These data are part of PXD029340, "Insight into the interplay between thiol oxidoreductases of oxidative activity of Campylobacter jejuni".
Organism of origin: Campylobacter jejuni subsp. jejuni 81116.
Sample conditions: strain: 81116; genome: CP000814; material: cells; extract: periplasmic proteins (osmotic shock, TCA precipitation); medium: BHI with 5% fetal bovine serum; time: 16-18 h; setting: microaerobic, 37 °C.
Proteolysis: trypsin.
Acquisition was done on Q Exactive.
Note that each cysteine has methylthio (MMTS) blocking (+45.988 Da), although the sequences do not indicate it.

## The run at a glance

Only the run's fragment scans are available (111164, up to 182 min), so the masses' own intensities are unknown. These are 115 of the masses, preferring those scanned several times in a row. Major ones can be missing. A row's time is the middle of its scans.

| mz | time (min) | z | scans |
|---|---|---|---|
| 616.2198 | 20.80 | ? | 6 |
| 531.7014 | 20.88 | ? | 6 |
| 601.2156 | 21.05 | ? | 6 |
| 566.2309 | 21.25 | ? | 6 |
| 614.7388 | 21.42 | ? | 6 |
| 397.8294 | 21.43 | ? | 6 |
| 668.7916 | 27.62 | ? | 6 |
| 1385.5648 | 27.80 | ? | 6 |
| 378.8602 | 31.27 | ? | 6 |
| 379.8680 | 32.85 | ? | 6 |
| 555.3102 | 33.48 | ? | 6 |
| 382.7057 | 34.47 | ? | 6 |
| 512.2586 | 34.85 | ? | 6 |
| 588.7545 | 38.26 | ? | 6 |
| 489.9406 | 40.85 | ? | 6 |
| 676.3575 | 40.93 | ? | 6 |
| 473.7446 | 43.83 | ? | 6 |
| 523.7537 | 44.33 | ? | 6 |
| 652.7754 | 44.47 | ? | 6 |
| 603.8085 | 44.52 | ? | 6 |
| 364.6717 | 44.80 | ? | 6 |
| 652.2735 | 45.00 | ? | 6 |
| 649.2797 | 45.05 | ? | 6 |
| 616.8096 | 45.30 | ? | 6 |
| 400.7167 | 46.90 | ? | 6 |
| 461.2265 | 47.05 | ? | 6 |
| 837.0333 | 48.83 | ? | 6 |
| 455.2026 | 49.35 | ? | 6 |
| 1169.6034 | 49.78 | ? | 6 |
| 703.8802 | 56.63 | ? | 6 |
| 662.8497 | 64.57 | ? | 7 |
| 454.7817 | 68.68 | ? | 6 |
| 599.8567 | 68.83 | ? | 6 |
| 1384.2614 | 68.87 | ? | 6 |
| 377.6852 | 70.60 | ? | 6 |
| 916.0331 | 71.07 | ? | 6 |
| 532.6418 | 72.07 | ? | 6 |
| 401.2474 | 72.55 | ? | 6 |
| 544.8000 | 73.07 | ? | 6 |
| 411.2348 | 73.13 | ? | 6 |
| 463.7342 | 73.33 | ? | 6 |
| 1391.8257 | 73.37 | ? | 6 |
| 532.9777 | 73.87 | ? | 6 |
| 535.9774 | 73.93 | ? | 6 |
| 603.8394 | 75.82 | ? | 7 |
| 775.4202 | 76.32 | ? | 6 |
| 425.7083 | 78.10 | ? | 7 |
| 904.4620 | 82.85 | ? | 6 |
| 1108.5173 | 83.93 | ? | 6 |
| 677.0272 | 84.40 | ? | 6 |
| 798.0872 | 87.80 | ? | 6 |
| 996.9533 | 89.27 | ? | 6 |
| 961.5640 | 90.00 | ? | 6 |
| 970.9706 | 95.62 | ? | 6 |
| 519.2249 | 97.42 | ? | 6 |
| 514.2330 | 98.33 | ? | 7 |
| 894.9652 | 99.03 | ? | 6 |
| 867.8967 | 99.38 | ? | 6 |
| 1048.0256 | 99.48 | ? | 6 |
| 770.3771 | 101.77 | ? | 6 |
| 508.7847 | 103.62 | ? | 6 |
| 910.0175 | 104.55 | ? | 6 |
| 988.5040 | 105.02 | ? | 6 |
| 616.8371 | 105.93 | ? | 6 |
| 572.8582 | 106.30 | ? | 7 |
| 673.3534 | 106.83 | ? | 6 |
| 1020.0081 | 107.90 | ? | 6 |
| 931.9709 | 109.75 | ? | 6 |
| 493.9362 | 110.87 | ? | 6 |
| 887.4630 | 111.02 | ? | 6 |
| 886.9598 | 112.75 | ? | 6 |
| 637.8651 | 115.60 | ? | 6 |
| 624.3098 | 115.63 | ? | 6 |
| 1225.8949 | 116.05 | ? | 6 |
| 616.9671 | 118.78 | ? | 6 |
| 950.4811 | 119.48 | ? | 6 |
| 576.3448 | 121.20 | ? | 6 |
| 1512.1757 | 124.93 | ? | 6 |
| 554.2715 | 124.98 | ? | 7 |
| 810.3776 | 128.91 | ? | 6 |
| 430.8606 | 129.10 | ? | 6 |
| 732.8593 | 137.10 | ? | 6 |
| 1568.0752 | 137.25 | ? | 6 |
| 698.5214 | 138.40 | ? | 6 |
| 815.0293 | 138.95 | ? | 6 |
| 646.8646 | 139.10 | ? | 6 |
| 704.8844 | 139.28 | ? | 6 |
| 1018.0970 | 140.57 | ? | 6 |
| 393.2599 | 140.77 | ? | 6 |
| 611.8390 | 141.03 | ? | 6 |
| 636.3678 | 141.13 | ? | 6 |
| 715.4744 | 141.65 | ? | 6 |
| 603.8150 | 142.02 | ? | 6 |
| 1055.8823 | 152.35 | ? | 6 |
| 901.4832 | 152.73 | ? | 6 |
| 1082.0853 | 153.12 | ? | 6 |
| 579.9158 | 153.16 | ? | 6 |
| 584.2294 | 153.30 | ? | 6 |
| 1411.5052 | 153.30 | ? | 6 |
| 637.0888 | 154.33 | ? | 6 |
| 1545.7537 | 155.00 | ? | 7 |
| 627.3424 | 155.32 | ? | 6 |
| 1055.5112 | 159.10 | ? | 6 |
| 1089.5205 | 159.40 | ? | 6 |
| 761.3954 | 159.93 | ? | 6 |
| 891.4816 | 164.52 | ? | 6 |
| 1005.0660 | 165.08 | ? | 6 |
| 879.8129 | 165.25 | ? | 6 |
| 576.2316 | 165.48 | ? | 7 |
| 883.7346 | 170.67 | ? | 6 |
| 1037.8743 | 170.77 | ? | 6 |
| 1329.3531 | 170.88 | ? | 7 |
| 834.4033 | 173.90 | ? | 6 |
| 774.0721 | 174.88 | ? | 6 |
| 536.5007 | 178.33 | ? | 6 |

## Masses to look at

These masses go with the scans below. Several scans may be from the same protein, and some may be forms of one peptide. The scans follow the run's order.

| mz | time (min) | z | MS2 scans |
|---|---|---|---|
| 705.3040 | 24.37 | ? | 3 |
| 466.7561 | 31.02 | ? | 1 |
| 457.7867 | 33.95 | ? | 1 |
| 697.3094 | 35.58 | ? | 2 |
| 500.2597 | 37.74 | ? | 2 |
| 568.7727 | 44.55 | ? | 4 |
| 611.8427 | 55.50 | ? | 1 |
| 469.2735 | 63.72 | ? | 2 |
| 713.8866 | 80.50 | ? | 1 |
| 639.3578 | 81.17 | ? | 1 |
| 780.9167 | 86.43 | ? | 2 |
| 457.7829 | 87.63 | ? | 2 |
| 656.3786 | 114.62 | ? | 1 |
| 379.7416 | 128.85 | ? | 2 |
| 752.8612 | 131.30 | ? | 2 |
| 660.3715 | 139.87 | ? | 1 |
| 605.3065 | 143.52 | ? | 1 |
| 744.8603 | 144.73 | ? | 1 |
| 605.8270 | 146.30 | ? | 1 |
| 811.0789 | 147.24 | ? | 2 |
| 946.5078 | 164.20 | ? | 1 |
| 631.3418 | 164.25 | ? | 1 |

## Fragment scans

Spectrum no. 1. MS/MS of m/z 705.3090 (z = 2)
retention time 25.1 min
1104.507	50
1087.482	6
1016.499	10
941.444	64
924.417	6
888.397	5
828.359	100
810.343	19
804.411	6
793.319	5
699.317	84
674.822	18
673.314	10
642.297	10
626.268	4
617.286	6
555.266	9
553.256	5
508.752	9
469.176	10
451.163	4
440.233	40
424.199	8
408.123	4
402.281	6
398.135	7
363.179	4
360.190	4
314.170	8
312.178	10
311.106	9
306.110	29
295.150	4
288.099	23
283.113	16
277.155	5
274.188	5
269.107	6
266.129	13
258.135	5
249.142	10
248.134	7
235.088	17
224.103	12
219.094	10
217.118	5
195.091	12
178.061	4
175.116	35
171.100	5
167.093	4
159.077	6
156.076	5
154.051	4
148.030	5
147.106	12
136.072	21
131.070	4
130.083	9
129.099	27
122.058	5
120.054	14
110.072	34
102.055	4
Proposed peptide: ASM(+15.99)YLEGSDQHR
P(correct): 0.99
Protein: Isoleucine--tRNA ligase (ileS, P41257)
Interpreted peaks: {"y7": 828.359, "y6": 699.317, "y8": 941.444, "y9": 1104.507, "y3": 440.233, "y1": 175.116, "imm. H": 110.072, "b3": 306.110, "b3-18": 288.099, "y7-18": 810.343, "internal M(+15.99)Y-28": 283.113, "y2": 312.178, "b4": 469.176, "y5": 642.297, "precursor-64^2+": 673.314, "y4": 555.266, "internal M(+15.99)Y": 311.106, "internal SM(+15.99)Y": 398.135, "b2": 159.077, "y8-17": 924.417, "y9-17": 1087.482, "internal YL": 277.155, "y10^2+": 626.268, "imm. E": 102.055, "y2-17": 295.150, "b4-18": 451.163}

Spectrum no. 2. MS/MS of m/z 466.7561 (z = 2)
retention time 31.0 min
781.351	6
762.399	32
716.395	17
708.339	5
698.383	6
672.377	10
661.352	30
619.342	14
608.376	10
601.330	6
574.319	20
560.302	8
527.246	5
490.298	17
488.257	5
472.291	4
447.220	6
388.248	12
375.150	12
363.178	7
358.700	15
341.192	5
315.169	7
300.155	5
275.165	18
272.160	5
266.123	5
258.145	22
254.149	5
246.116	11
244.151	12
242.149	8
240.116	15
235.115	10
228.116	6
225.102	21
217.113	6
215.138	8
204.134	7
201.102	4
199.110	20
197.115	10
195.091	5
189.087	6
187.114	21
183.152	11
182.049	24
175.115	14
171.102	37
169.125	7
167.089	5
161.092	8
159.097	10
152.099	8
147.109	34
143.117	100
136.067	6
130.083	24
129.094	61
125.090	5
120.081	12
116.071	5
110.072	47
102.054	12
Proposed peptide: GLTSGEIQK
P(correct): 0.90
Protein: Isoleucine--tRNA ligase (ileS, P41257)
Interpreted peaks: {"a2": 143.117, "y7": 762.399, "y6": 661.352, "y2-17": 258.145, "y5": 574.319, "imm. E": 102.054, "internal TSGE": 375.150, "b3": 272.160, "b6-18": 527.246, "internal GEI": 300.155, "b3-18": 254.149}

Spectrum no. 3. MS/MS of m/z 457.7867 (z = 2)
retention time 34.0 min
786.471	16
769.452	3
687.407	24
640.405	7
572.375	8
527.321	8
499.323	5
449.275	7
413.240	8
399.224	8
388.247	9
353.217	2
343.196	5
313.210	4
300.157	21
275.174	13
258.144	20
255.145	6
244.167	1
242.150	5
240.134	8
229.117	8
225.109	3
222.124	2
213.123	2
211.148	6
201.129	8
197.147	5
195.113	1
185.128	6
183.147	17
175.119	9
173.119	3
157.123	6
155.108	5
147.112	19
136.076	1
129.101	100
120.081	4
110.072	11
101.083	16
Proposed peptide: KVDIALQK
P(correct): 0.99
Protein: ABC transporter substrate-binding protein (FZV72_00105, A0A5Y8Y744)
Interpreted peaks: {"y1-18": 129.101, "y6": 687.407, "internal DIA": 300.157, "y2-17": 258.144, "y1": 147.112, "y7": 786.471, "y2": 275.174, "internal DIAL": 413.240, "internal VDIA": 399.224, "b5": 527.321, "y5": 572.375, "precursor-17^2+": 449.275, "b6": 640.405, "b2-17": 211.148, "b3": 343.196, "a5": 499.323, "y7-17": 769.452}

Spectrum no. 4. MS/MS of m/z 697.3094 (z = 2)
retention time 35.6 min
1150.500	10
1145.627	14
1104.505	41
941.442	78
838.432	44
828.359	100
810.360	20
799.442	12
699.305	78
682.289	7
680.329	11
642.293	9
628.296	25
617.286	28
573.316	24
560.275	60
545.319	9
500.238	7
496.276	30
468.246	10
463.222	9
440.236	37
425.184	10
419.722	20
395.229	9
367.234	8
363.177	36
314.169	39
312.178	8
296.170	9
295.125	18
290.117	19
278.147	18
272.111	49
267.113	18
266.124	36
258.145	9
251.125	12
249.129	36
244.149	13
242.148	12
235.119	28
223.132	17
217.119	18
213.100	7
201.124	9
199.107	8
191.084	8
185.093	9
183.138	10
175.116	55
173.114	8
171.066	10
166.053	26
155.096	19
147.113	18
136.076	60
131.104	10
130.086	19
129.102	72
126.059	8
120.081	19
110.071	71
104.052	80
Compared with scan 1, this peptide measures about 16.00 Da lighter. Shared peaks include that scan's y1, y2, y3, y5, y7, y8 and y9. Shifted by that mass: that scan's b3 to 290.117.
Proposed peptide: ASMYLEGSDQHR
P(correct): 0.99
Protein: Isoleucine--tRNA ligase (ileS, P41257)
Interpreted peaks: {"y7": 828.359, "imm. M": 104.052, "y8": 941.442, "imm. H": 110.071, "imm. Y": 136.076, "y1": 175.116, "y9": 1104.505, "y3": 440.236, "internal QH": 266.124, "b3": 290.117, "y5": 642.293, "internal YLEG": 463.222, "y2": 312.178, "y6-17": 682.289}

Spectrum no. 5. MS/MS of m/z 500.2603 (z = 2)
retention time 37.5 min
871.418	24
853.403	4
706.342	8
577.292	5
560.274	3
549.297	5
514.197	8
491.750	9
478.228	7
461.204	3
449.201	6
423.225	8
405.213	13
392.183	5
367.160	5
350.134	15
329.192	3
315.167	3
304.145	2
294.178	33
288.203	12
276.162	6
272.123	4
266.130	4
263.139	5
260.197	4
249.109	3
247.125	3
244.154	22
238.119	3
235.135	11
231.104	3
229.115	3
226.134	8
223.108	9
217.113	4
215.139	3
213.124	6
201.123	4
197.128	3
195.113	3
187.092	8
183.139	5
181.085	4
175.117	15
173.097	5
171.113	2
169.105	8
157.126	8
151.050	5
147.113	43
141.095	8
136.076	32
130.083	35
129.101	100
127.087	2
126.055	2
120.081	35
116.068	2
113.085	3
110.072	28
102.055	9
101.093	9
Proposed peptide: KGEYVEFK
P(correct): 0.99
Protein: ABC transporter substrate-binding protein (FZV72_00105, A0A5Y8Y744)
Interpreted peaks: {"y1-18": 129.101, "y1": 147.113, "imm. F": 120.081, "y2": 294.178, "imm. Y": 136.076, "y7": 871.418, "internal GEY": 350.134, "y3-18": 405.213, "imm. E": 102.055, "precursor-17^2+": 491.750, "y3": 423.225, "b6": 706.342, "b4": 478.228, "internal GEYV": 449.201, "internal EYV": 392.183, "b5": 577.292, "b7": 853.403, "b4-17": 461.204, "b3": 315.167, "b4-17^2+": 231.104, "b5-17": 560.274}

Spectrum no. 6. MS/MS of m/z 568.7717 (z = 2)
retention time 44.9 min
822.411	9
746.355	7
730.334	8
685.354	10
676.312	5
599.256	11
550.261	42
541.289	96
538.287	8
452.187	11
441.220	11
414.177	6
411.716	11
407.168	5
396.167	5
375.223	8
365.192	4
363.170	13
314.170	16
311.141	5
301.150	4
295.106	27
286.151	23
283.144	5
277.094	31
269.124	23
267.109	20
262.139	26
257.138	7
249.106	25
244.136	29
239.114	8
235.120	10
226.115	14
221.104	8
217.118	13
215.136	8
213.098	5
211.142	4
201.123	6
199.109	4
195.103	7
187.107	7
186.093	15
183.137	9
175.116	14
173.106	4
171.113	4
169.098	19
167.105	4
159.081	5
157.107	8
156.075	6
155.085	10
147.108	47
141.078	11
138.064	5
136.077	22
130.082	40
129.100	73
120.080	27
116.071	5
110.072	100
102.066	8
Proposed peptide: ANEHFYLDK
P(correct): 0.99
Protein: ABC transporter substrate-binding protein (FZV72_00105, A0A5Y8Y744)
Interpreted peaks: {"imm. H": 110.072, "imm. F": 120.080, "y2": 262.139, "imm. Y": 136.077, "b5": 599.256, "b4": 452.187, "y5": 685.354, "y6": 822.411, "y4": 538.287, "y3": 375.223, "internal EHF": 414.177, "internal EHF-18": 396.167}

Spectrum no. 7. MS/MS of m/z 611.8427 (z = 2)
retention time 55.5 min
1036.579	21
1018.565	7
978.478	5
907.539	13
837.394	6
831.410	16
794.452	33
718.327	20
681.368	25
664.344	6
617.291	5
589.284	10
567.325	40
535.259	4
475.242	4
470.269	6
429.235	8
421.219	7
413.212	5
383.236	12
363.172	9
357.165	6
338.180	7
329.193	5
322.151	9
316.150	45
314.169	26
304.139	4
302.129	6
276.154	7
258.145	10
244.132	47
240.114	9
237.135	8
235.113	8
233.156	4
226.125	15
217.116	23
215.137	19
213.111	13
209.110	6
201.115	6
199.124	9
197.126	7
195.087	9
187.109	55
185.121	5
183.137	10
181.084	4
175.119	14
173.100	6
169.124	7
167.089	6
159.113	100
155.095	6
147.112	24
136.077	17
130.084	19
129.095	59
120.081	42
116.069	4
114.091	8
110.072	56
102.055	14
Proposed peptide: SVEILNPSHVK
P(correct): 0.99
Protein: ABC transporter substrate-binding protein (FZV72_00105, A0A5Y8Y744)
Interpreted peaks: {"a2": 159.113, "imm. H": 110.072, "b2": 187.109, "b3": 316.150, "y5": 567.325, "y7": 794.452, "y6": 681.368, "y1": 147.112, "y9": 1036.579, "y1-17": 130.084, "imm. E": 102.055, "y8": 907.539, "y3": 383.236, "internal PSH": 322.151, "b4": 429.235, "internal HV": 237.135, "internal PSHV": 421.219, "y9-18": 1018.565, "y4": 470.269, "y6-17": 664.344, "internal PSH-18": 304.139}
Probable co-eluting peptide: AGDFLENHYR, charge 2, m/z 611.29; its peaks: y1 175.119, y2 338.180, y3 475.242, y4 589.284, y5 718.327, y6 831.410, y7 978.478

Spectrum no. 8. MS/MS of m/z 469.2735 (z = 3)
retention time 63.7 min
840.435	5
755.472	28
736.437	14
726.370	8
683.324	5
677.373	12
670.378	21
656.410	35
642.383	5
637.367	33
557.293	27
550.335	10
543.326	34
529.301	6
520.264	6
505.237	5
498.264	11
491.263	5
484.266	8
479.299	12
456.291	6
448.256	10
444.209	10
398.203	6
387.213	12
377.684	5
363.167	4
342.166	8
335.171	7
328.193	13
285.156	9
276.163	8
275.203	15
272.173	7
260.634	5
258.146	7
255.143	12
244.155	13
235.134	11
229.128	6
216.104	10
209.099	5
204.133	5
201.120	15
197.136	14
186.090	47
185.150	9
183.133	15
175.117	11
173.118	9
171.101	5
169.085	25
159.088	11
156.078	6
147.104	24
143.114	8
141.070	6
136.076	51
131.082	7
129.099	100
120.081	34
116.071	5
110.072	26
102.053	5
Proposed peptide: KAEDLLVSAGFKK
P(correct): 0.99
Protein: ABC transporter substrate-binding protein (FZV72_00105, A0A5Y8Y744)
Interpreted peaks: {"imm. F": 120.081, "y6": 637.367, "b5": 557.293, "b6": 670.378, "y7": 736.437, "y4": 479.299, "b4": 444.209, "y5": 550.335, "internal VSA": 258.146, "a5": 529.301, "imm. E": 102.053, "a6": 642.383, "internal SAGF": 363.167}

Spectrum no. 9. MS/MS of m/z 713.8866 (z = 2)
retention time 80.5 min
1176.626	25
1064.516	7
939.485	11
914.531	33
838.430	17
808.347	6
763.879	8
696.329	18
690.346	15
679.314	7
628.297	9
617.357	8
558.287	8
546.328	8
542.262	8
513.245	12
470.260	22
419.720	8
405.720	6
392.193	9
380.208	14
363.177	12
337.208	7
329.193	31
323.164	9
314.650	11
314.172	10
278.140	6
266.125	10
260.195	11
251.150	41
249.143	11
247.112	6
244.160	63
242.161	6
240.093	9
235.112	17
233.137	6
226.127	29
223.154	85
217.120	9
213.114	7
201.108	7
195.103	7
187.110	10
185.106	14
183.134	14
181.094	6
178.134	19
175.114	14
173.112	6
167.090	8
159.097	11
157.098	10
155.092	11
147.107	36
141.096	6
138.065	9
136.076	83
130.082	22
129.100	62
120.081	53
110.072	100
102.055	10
Proposed peptide: HIFDPSIASAQLK
P(correct): 0.90
Protein: ABC transporter substrate-binding protein (FZV72_00105, A0A5Y8Y744)
Interpreted peaks: {"imm. H": 110.072, "a2": 223.154, "imm. F": 120.081, "b2": 251.150, "y9": 914.531, "y11": 1176.626, "b3-18": 380.208, "b4": 513.245, "y2": 260.195, "y5": 546.328, "y6": 617.357, "b6-18": 679.314, "b2-18": 233.137}

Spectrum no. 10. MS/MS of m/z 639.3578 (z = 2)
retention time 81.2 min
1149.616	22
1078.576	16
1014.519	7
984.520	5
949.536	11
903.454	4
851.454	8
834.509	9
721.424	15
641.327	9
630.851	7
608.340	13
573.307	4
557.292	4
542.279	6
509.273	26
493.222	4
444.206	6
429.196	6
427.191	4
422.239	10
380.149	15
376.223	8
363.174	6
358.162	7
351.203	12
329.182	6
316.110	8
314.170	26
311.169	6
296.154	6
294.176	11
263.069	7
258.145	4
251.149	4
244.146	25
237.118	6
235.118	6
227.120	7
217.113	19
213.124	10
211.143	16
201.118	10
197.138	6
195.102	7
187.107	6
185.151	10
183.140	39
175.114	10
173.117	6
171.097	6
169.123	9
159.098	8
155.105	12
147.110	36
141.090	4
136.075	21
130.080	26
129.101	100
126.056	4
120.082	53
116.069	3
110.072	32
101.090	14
Compared with scan 8, this peptide measures about 128.10 Da lighter. Shared peaks include that scan's b4 and b5. Shifted by that mass: that scan's y4 to 351.203 (y3 here), y5 to 422.239 (y4 here), y6 to 509.273 (y5 here), y7 to 608.340 (y6 here).
Proposed peptide: KAEDLLVSAGFK
P(correct): 0.99
Protein: ABC transporter substrate-binding protein (FZV72_00105, A0A5Y8Y744)
Interpreted peaks: {"y1-18": 129.101, "imm. F": 120.082, "y5": 509.273, "y11": 1149.616, "y10": 1078.576, "y7": 721.424, "y6": 608.340, "y3": 351.203, "y9": 949.536, "y4": 422.239, "y8": 834.509, "b7-18^2+": 376.223, "precursor-17^2+": 630.851, "internal EDL": 358.162, "b3": 329.182, "b4": 444.206, "b3-18": 311.169, "internal AEDL": 429.196, "b5": 557.292, "internal VSA": 258.145}

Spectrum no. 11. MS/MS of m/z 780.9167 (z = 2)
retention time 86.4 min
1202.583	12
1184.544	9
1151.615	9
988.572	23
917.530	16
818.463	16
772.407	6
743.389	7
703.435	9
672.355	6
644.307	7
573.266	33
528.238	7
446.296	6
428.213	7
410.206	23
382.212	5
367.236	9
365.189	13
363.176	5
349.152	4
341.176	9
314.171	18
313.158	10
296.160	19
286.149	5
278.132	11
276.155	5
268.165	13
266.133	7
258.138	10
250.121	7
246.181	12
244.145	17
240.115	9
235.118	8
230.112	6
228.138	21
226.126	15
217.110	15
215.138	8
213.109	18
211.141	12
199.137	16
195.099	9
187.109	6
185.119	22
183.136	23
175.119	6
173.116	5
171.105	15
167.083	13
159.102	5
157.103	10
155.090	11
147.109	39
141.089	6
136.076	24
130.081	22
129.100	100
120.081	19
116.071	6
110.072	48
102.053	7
Proposed peptide: (-17.03)-QALNYAVDKESIVK
P(correct): 0.99
Protein: ABC transporter substrate-binding protein (FZV72_00105, A0A5Y8Y744)
Interpreted peaks: {"b5": 573.266, "imm. Y": 136.076, "y9": 988.572, "b4": 410.206, "b3": 296.160, "y8": 917.530, "y7": 818.463, "a3": 268.165, "b11": 1202.583, "y2": 246.181, "y10": 1151.615, "y6": 703.435, "b11-18": 1184.544, "b6": 644.307, "y4": 446.296, "precursor-17^2+": 772.407, "internal NYA": 349.152}

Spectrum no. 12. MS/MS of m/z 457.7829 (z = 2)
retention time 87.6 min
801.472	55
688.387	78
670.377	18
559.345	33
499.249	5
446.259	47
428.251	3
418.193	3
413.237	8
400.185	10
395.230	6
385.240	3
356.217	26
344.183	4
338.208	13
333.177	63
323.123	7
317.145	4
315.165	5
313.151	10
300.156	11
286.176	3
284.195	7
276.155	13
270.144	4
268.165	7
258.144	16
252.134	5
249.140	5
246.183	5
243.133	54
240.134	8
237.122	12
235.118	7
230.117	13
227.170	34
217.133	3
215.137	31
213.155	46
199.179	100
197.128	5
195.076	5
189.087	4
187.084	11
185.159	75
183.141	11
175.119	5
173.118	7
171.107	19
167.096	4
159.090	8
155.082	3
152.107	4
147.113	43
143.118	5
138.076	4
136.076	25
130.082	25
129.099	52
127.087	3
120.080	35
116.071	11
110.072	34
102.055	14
Proposed peptide: ILELLGEK
P(correct): 0.95
Protein: Isoleucine--tRNA ligase (ileS, P41257)
Interpreted peaks: {"a2": 199.179, "y6": 688.387, "y3": 333.177, "y7": 801.472, "internal LE": 243.133, "y4": 446.259, "y1": 147.113, "y5": 559.345, "internal LE-28": 215.137, "b3": 356.217, "y6-18": 670.377, "y2-18": 258.144, "imm. E": 102.055, "y2": 276.155, "b3-18": 338.208, "internal LGE": 300.156, "internal ELLG": 413.237, "internal LLG": 284.195, "y3-18": 315.165, "y4-18": 428.251}

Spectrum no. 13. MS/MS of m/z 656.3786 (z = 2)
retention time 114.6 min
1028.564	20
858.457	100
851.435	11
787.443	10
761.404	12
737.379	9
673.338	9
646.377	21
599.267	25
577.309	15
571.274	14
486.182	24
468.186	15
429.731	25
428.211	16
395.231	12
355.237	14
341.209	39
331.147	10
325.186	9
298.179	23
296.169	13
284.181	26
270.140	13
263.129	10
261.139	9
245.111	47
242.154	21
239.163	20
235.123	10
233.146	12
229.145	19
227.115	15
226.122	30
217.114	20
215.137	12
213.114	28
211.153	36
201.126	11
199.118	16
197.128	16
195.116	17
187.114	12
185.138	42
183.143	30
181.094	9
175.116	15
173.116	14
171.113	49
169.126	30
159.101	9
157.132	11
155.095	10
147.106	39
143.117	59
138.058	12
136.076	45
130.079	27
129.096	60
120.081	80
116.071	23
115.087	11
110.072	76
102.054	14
Proposed peptide: AVLGLPDGSEILK
P(correct): 0.90
Protein: Porphobilinogen deaminase (hemC, A8FKW8)
Interpreted peaks: {"y8": 858.457, "a2": 143.117, "b2": 171.113, "y8^2+": 429.731, "y6": 646.377, "y10": 1028.564, "imm. E": 102.054, "y7": 761.404}

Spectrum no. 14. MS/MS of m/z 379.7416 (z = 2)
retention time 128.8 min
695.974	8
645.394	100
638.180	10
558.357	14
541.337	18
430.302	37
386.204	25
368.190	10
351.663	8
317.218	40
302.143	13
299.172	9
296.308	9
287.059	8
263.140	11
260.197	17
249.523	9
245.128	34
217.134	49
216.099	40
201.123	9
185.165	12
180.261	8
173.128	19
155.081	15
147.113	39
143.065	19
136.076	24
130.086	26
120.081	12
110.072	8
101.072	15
Proposed peptide: LSQIGLK
P(correct): 0.98
Protein: DUF342 domain-containing protein (CA962_03765, A0A5T0WSK6)
Interpreted peaks: {"y6": 645.394, "y3": 317.218, "internal SQ": 216.099, "y1": 147.113, "y4": 430.302, "y1-17": 130.086, "internal SQIG": 386.204, "a2": 173.128, "y5-17": 541.337, "y2": 260.197, "imm. Q": 101.072, "y5": 558.357, "internal QIG": 299.172, "b2": 201.123}

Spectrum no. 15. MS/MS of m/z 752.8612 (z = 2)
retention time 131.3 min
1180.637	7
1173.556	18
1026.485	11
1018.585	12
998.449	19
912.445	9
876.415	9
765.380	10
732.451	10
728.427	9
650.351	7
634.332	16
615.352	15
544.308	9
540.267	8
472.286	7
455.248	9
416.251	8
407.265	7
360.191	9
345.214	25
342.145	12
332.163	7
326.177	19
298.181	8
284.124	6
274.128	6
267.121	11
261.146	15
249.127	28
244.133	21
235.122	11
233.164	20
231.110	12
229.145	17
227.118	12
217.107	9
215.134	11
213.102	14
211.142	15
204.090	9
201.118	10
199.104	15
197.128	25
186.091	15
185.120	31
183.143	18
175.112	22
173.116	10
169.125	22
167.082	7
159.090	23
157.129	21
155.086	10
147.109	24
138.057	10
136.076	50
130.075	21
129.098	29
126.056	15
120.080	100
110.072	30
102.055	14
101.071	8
Proposed peptide: ALM(+15.99)FNFDNEFLK
P(correct): 0.99
Protein: ABC transporter substrate-binding protein (FZV72_00105, A0A5Y8Y744)
Interpreted peaks: {"imm. F": 120.080, "y9": 1173.556, "imm. E": 102.055, "y8": 1026.485, "y6": 765.380, "y7": 912.445, "y3": 407.265, "b3": 332.163, "y5": 650.351}

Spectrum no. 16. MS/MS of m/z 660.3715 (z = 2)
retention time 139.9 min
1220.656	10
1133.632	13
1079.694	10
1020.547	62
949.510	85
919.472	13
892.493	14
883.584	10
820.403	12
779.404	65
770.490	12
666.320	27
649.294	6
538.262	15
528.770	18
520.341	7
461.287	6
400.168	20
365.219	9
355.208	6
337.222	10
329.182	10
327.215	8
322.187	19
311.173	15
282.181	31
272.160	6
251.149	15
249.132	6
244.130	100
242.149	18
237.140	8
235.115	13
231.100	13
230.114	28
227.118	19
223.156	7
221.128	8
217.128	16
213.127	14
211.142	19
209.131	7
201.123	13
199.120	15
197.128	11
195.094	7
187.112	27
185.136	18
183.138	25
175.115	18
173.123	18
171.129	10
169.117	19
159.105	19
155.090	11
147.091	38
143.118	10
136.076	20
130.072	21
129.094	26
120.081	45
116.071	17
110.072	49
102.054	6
Proposed peptide: VSLAGILQSEFR
P(correct): 0.99
Protein: ABC transporter substrate-binding protein (FZV72_00105, A0A5Y8Y744)
Interpreted peaks: {"y8": 949.510, "y6": 779.404, "y9": 1020.547, "imm. F": 120.081, "b3-18": 282.181, "y5": 666.320, "y2": 322.187, "internal LAG": 242.149, "y4": 538.262, "internal LQS-18": 311.173, "y7": 892.493, "y10": 1133.632, "y11": 1220.656, "internal LQS": 329.182, "internal SLA": 272.160, "y5-17": 649.294, "imm. E": 102.054}

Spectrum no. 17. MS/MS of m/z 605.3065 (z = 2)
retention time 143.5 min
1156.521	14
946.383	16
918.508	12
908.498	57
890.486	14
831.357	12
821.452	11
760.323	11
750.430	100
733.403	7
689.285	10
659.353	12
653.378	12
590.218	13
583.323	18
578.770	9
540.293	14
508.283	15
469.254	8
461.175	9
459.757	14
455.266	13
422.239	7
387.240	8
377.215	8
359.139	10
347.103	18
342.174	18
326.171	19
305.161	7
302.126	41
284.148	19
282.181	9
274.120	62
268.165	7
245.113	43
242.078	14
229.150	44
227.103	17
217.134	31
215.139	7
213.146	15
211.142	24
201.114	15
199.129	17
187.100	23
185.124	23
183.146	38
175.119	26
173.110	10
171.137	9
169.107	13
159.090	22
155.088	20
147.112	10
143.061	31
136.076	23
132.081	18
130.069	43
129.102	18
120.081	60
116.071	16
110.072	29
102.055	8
Proposed peptide: DWGTPIAFFR
P(correct): 0.99
Protein: Isoleucine--tRNA ligase (ileS, P41257)
Interpreted peaks: {"y6": 750.430, "a2": 274.120, "imm. F": 120.081, "y8": 908.498, "y1": 175.119, "imm. W": 159.090, "y8-18": 890.486, "y4": 540.293, "y5": 653.378, "b3": 359.139, "internal PIA": 282.181, "y3": 469.254, "y6-17": 733.403, "y2-17": 305.161}

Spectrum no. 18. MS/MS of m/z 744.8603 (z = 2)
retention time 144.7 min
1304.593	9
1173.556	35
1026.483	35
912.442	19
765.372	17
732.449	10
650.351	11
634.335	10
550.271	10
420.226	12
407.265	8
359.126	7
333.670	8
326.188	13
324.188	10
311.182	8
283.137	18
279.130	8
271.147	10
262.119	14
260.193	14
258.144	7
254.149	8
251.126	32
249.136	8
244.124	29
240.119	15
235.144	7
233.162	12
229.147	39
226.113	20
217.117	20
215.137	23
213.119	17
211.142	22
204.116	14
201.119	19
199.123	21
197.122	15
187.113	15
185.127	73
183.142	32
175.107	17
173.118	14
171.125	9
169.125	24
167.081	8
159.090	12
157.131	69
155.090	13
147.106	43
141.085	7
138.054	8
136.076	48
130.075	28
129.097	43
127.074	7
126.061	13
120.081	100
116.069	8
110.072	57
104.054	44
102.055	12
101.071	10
Against scan 15, the neutral mass is about 16.00 Da lighter. The peaks in common include scan 15's y3, y5, y6, y7, y8 and y9.
Proposed peptide: ALMFNFDNEFLK
P(correct): 0.99
Protein: ABC transporter substrate-binding protein (FZV72_00105, A0A5Y8Y744)
Interpreted peaks: {"imm. F": 120.081, "b2": 185.127, "a2": 157.131, "imm. M": 104.054, "y8": 1026.483, "y9": 1173.556, "y7": 912.442, "y6": 765.372, "y2": 260.193, "imm. E": 102.055, "y5": 650.351, "y10": 1304.593, "y3": 407.265}

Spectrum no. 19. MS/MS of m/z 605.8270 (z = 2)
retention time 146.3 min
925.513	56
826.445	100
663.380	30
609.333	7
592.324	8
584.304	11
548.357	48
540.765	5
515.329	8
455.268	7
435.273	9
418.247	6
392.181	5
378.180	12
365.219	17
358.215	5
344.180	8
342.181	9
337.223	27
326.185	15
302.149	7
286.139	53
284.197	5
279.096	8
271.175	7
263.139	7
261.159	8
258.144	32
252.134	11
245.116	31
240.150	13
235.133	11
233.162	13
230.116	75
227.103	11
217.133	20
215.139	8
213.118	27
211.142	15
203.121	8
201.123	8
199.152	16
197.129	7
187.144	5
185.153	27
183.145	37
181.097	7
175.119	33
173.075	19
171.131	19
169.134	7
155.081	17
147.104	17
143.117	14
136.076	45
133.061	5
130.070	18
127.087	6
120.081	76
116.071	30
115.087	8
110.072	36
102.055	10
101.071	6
Proposed peptide: DGLVYDIFLR
P(correct): 0.99
Protein: ABC transporter substrate-binding protein (FZV72_00105, A0A5Y8Y744)
Interpreted peaks: {"y6": 826.445, "imm. F": 120.081, "y7": 925.513, "b3": 286.139, "y4": 548.357, "imm. Y": 136.076, "y1": 175.119, "a3": 258.144, "y5": 663.380, "y3": 435.273, "y2-17": 271.175, "y3-17": 418.247, "internal YDI": 392.181}

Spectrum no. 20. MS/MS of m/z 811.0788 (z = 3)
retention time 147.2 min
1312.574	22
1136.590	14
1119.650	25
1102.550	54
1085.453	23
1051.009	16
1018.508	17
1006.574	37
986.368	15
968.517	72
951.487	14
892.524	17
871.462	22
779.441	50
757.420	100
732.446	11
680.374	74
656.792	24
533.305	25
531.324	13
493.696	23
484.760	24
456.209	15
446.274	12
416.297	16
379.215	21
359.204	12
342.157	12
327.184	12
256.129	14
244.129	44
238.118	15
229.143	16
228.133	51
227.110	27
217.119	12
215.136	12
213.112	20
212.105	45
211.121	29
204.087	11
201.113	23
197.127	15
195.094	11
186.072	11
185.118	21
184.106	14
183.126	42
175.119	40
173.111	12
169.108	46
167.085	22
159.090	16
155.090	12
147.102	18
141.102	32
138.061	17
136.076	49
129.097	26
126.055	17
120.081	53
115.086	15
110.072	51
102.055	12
Proposed peptide: INPAYSEDHDAVINLVFSGLTR
P(correct): 0.90
Protein: ABC transporter substrate-binding protein (FZV72_00105, A0A5Y8Y744)
Interpreted peaks: {"y6": 680.374, "y20^2+": 1102.550, "imm. F": 120.081, "b2": 228.133, "imm. H": 110.072, "y7": 779.441, "imm. Y": 136.076, "y1": 175.119, "y9": 1006.574, "y5": 533.305, "y10": 1119.650, "b12^2+": 656.792, "b12": 1312.574, "y18^2+": 1018.508, "y8": 892.524, "imm. E": 102.055, "y4": 446.274}

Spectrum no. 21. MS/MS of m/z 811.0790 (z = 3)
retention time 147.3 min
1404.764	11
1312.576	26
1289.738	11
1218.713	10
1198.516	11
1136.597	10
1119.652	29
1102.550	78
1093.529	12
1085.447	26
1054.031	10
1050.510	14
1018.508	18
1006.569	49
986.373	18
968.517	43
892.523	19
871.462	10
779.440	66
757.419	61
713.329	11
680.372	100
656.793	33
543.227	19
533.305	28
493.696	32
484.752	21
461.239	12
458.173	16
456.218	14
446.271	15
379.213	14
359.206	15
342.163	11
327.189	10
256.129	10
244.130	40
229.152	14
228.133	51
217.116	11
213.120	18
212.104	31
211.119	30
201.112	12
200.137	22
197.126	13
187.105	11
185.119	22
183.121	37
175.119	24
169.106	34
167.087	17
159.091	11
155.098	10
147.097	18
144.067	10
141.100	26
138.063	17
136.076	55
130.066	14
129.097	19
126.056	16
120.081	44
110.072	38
The same precursor as scan 20 and at about the same time. Recurring here: that scan's y5, y6, y7, y8, y9, y10, y18^2+ and y20^2+.
Proposed peptide: INPAYSEDHDAVINLVFSGLTR
P(correct): 0.99
Protein: ABC transporter substrate-binding protein (FZV72_00105, A0A5Y8Y744)
Interpreted peaks: {"y6": 680.372, "y20^2+": 1102.550, "y7": 779.440, "imm. Y": 136.076, "b2": 228.133, "y9": 1006.569, "imm. F": 120.081, "imm. H": 110.072, "b12^2+": 656.793, "internal NP": 212.104, "y10": 1119.652, "y5": 533.305, "b12": 1312.576, "y1": 175.119, "a2": 200.137, "y8": 892.523, "y18^2+": 1018.508, "y4": 446.271, "b13^2+": 713.329, "y11": 1218.713, "y19^2+": 1054.031}

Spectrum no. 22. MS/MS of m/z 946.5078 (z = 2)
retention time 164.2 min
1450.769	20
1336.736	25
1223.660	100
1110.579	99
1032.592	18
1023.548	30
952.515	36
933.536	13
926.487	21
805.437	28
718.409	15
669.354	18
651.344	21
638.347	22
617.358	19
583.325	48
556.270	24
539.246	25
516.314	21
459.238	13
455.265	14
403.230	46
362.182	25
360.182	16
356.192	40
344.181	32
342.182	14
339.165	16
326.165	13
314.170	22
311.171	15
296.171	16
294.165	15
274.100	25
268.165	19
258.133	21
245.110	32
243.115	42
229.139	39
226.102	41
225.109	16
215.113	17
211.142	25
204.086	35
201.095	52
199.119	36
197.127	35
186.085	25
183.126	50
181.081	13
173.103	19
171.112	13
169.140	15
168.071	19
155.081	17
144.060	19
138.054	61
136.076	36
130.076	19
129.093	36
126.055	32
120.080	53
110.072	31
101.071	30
Proposed peptide: EAIQNIISAFSTTLGAQK
P(correct): 0.99
Protein: Flagellar motor switch protein FliN (fliY, A0A5Y7HHE6)
Interpreted peaks: {"y12": 1223.660, "y11": 1110.579, "imm. F": 120.080, "y4": 403.230, "internal IQN": 356.192, "y9": 952.515, "y10": 1023.548, "imm. Q": 101.071, "y8": 805.437, "y13": 1336.736, "b5-17": 539.246, "b5": 556.270, "b3": 314.170, "b6-18": 651.344, "y5": 516.314, "y14": 1450.769, "y6": 617.358, "b6": 669.354, "y7": 718.409}

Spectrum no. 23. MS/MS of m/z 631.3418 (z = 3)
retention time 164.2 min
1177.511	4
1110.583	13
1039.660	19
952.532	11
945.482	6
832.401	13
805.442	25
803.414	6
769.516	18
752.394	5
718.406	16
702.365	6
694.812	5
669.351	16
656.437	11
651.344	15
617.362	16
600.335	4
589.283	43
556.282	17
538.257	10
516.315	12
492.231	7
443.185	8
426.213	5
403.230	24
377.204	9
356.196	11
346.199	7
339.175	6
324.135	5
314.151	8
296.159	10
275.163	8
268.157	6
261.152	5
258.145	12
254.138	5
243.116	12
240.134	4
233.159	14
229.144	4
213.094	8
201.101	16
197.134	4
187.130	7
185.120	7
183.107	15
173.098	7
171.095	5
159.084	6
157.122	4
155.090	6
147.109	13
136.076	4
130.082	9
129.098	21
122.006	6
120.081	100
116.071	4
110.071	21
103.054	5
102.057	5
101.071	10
Same neutral mass as scan 22, in a different charge state and at about the same time. Recurring here: scan 22's b6, y4, y5, y6, y7, y8 and y11.
Proposed peptide: EAIQNIISAFSTTLGAQK
P(correct): 0.90
Protein: Flagellar motor switch protein FliN (fliY, A0A5Y7HHE6)
Interpreted peaks: {"imm. F": 120.081, "y8": 805.442, "y4": 403.230, "y6": 617.362, "y7": 718.406, "b6": 669.351, "b6-18": 651.344, "y11": 1110.583, "y2-17": 258.145, "y5": 516.315, "imm. Q": 101.071, "b3-18": 296.159, "b5-18": 538.257, "y6-17": 600.335}

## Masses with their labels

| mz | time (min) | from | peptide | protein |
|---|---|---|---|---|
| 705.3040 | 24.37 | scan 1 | ASM(+15.99)YLEGSDQHR | ileS |
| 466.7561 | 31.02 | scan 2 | GLTSGEIQK | ileS |
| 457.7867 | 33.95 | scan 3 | KVDIALQK | ABC transporter substrate-binding protein (A0A5Y8Y744) |
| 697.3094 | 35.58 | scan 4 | ASMYLEGSDQHR | ileS |
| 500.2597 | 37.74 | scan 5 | KGEYVEFK | ABC transporter substrate-binding protein (A0A5Y8Y744) |
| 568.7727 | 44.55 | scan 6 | ANEHFYLDK | ABC transporter substrate-binding protein (A0A5Y8Y744) |
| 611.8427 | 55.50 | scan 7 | SVEILNPSHVK | ABC transporter substrate-binding protein (A0A5Y8Y744) |
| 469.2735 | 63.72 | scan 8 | KAEDLLVSAGFKK | ABC transporter substrate-binding protein (A0A5Y8Y744) |
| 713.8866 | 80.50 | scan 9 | HIFDPSIASAQLK | ABC transporter substrate-binding protein (A0A5Y8Y744) |
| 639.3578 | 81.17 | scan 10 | KAEDLLVSAGFK | ABC transporter substrate-binding protein (A0A5Y8Y744) |
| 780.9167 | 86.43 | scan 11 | (-17.03)-QALNYAVDKESIVK | ABC transporter substrate-binding protein (A0A5Y8Y744) |
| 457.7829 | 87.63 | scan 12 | ILELLGEK | ileS |
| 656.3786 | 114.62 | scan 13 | AVLGLPDGSEILK | hemC |
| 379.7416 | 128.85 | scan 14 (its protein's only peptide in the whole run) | LSQIGLK | DUF342 domain-containing protein (A0A5T0WSK6) (rests on one peptide) |
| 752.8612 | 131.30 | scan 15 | ALM(+15.99)FNFDNEFLK | ABC transporter substrate-binding protein (A0A5Y8Y744) |
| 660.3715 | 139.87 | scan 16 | VSLAGILQSEFR | ABC transporter substrate-binding protein (A0A5Y8Y744) |
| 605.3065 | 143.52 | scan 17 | DWGTPIAFFR | ileS |
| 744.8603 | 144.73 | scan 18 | ALMFNFDNEFLK | ABC transporter substrate-binding protein (A0A5Y8Y744) |
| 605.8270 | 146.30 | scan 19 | DGLVYDIFLR | ABC transporter substrate-binding protein (A0A5Y8Y744) |
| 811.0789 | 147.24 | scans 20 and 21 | INPAYSEDHDAVINLVFSGLTR | ABC transporter substrate-binding protein (A0A5Y8Y744) |
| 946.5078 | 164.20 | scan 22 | EAIQNIISAFSTTLGAQK | fliY |
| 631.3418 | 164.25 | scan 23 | EAIQNIISAFSTTLGAQK | fliY |

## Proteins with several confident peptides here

- Scans 1, 2, 4, 12 and 17: 4 peptides of Isoleucine--tRNA ligase (ileS, P41257). These scans cover residues 277-285, 384-391, 473-482 and 564-575 of its 917 residues.
- Scans 3, 5, 6, 7, 8, 9, 10, 11, 15, 16, 18, 19, 20 and 21: 12 peptides of ABC transporter substrate-binding protein (FZV72_00105, A0A5Y8Y744). These scans cover residues 35-56, 76-85, 126-136, 187-203, 213-225, 260-271, 277-290, 323-335, 362-373 and 437-444 of its 511 residues.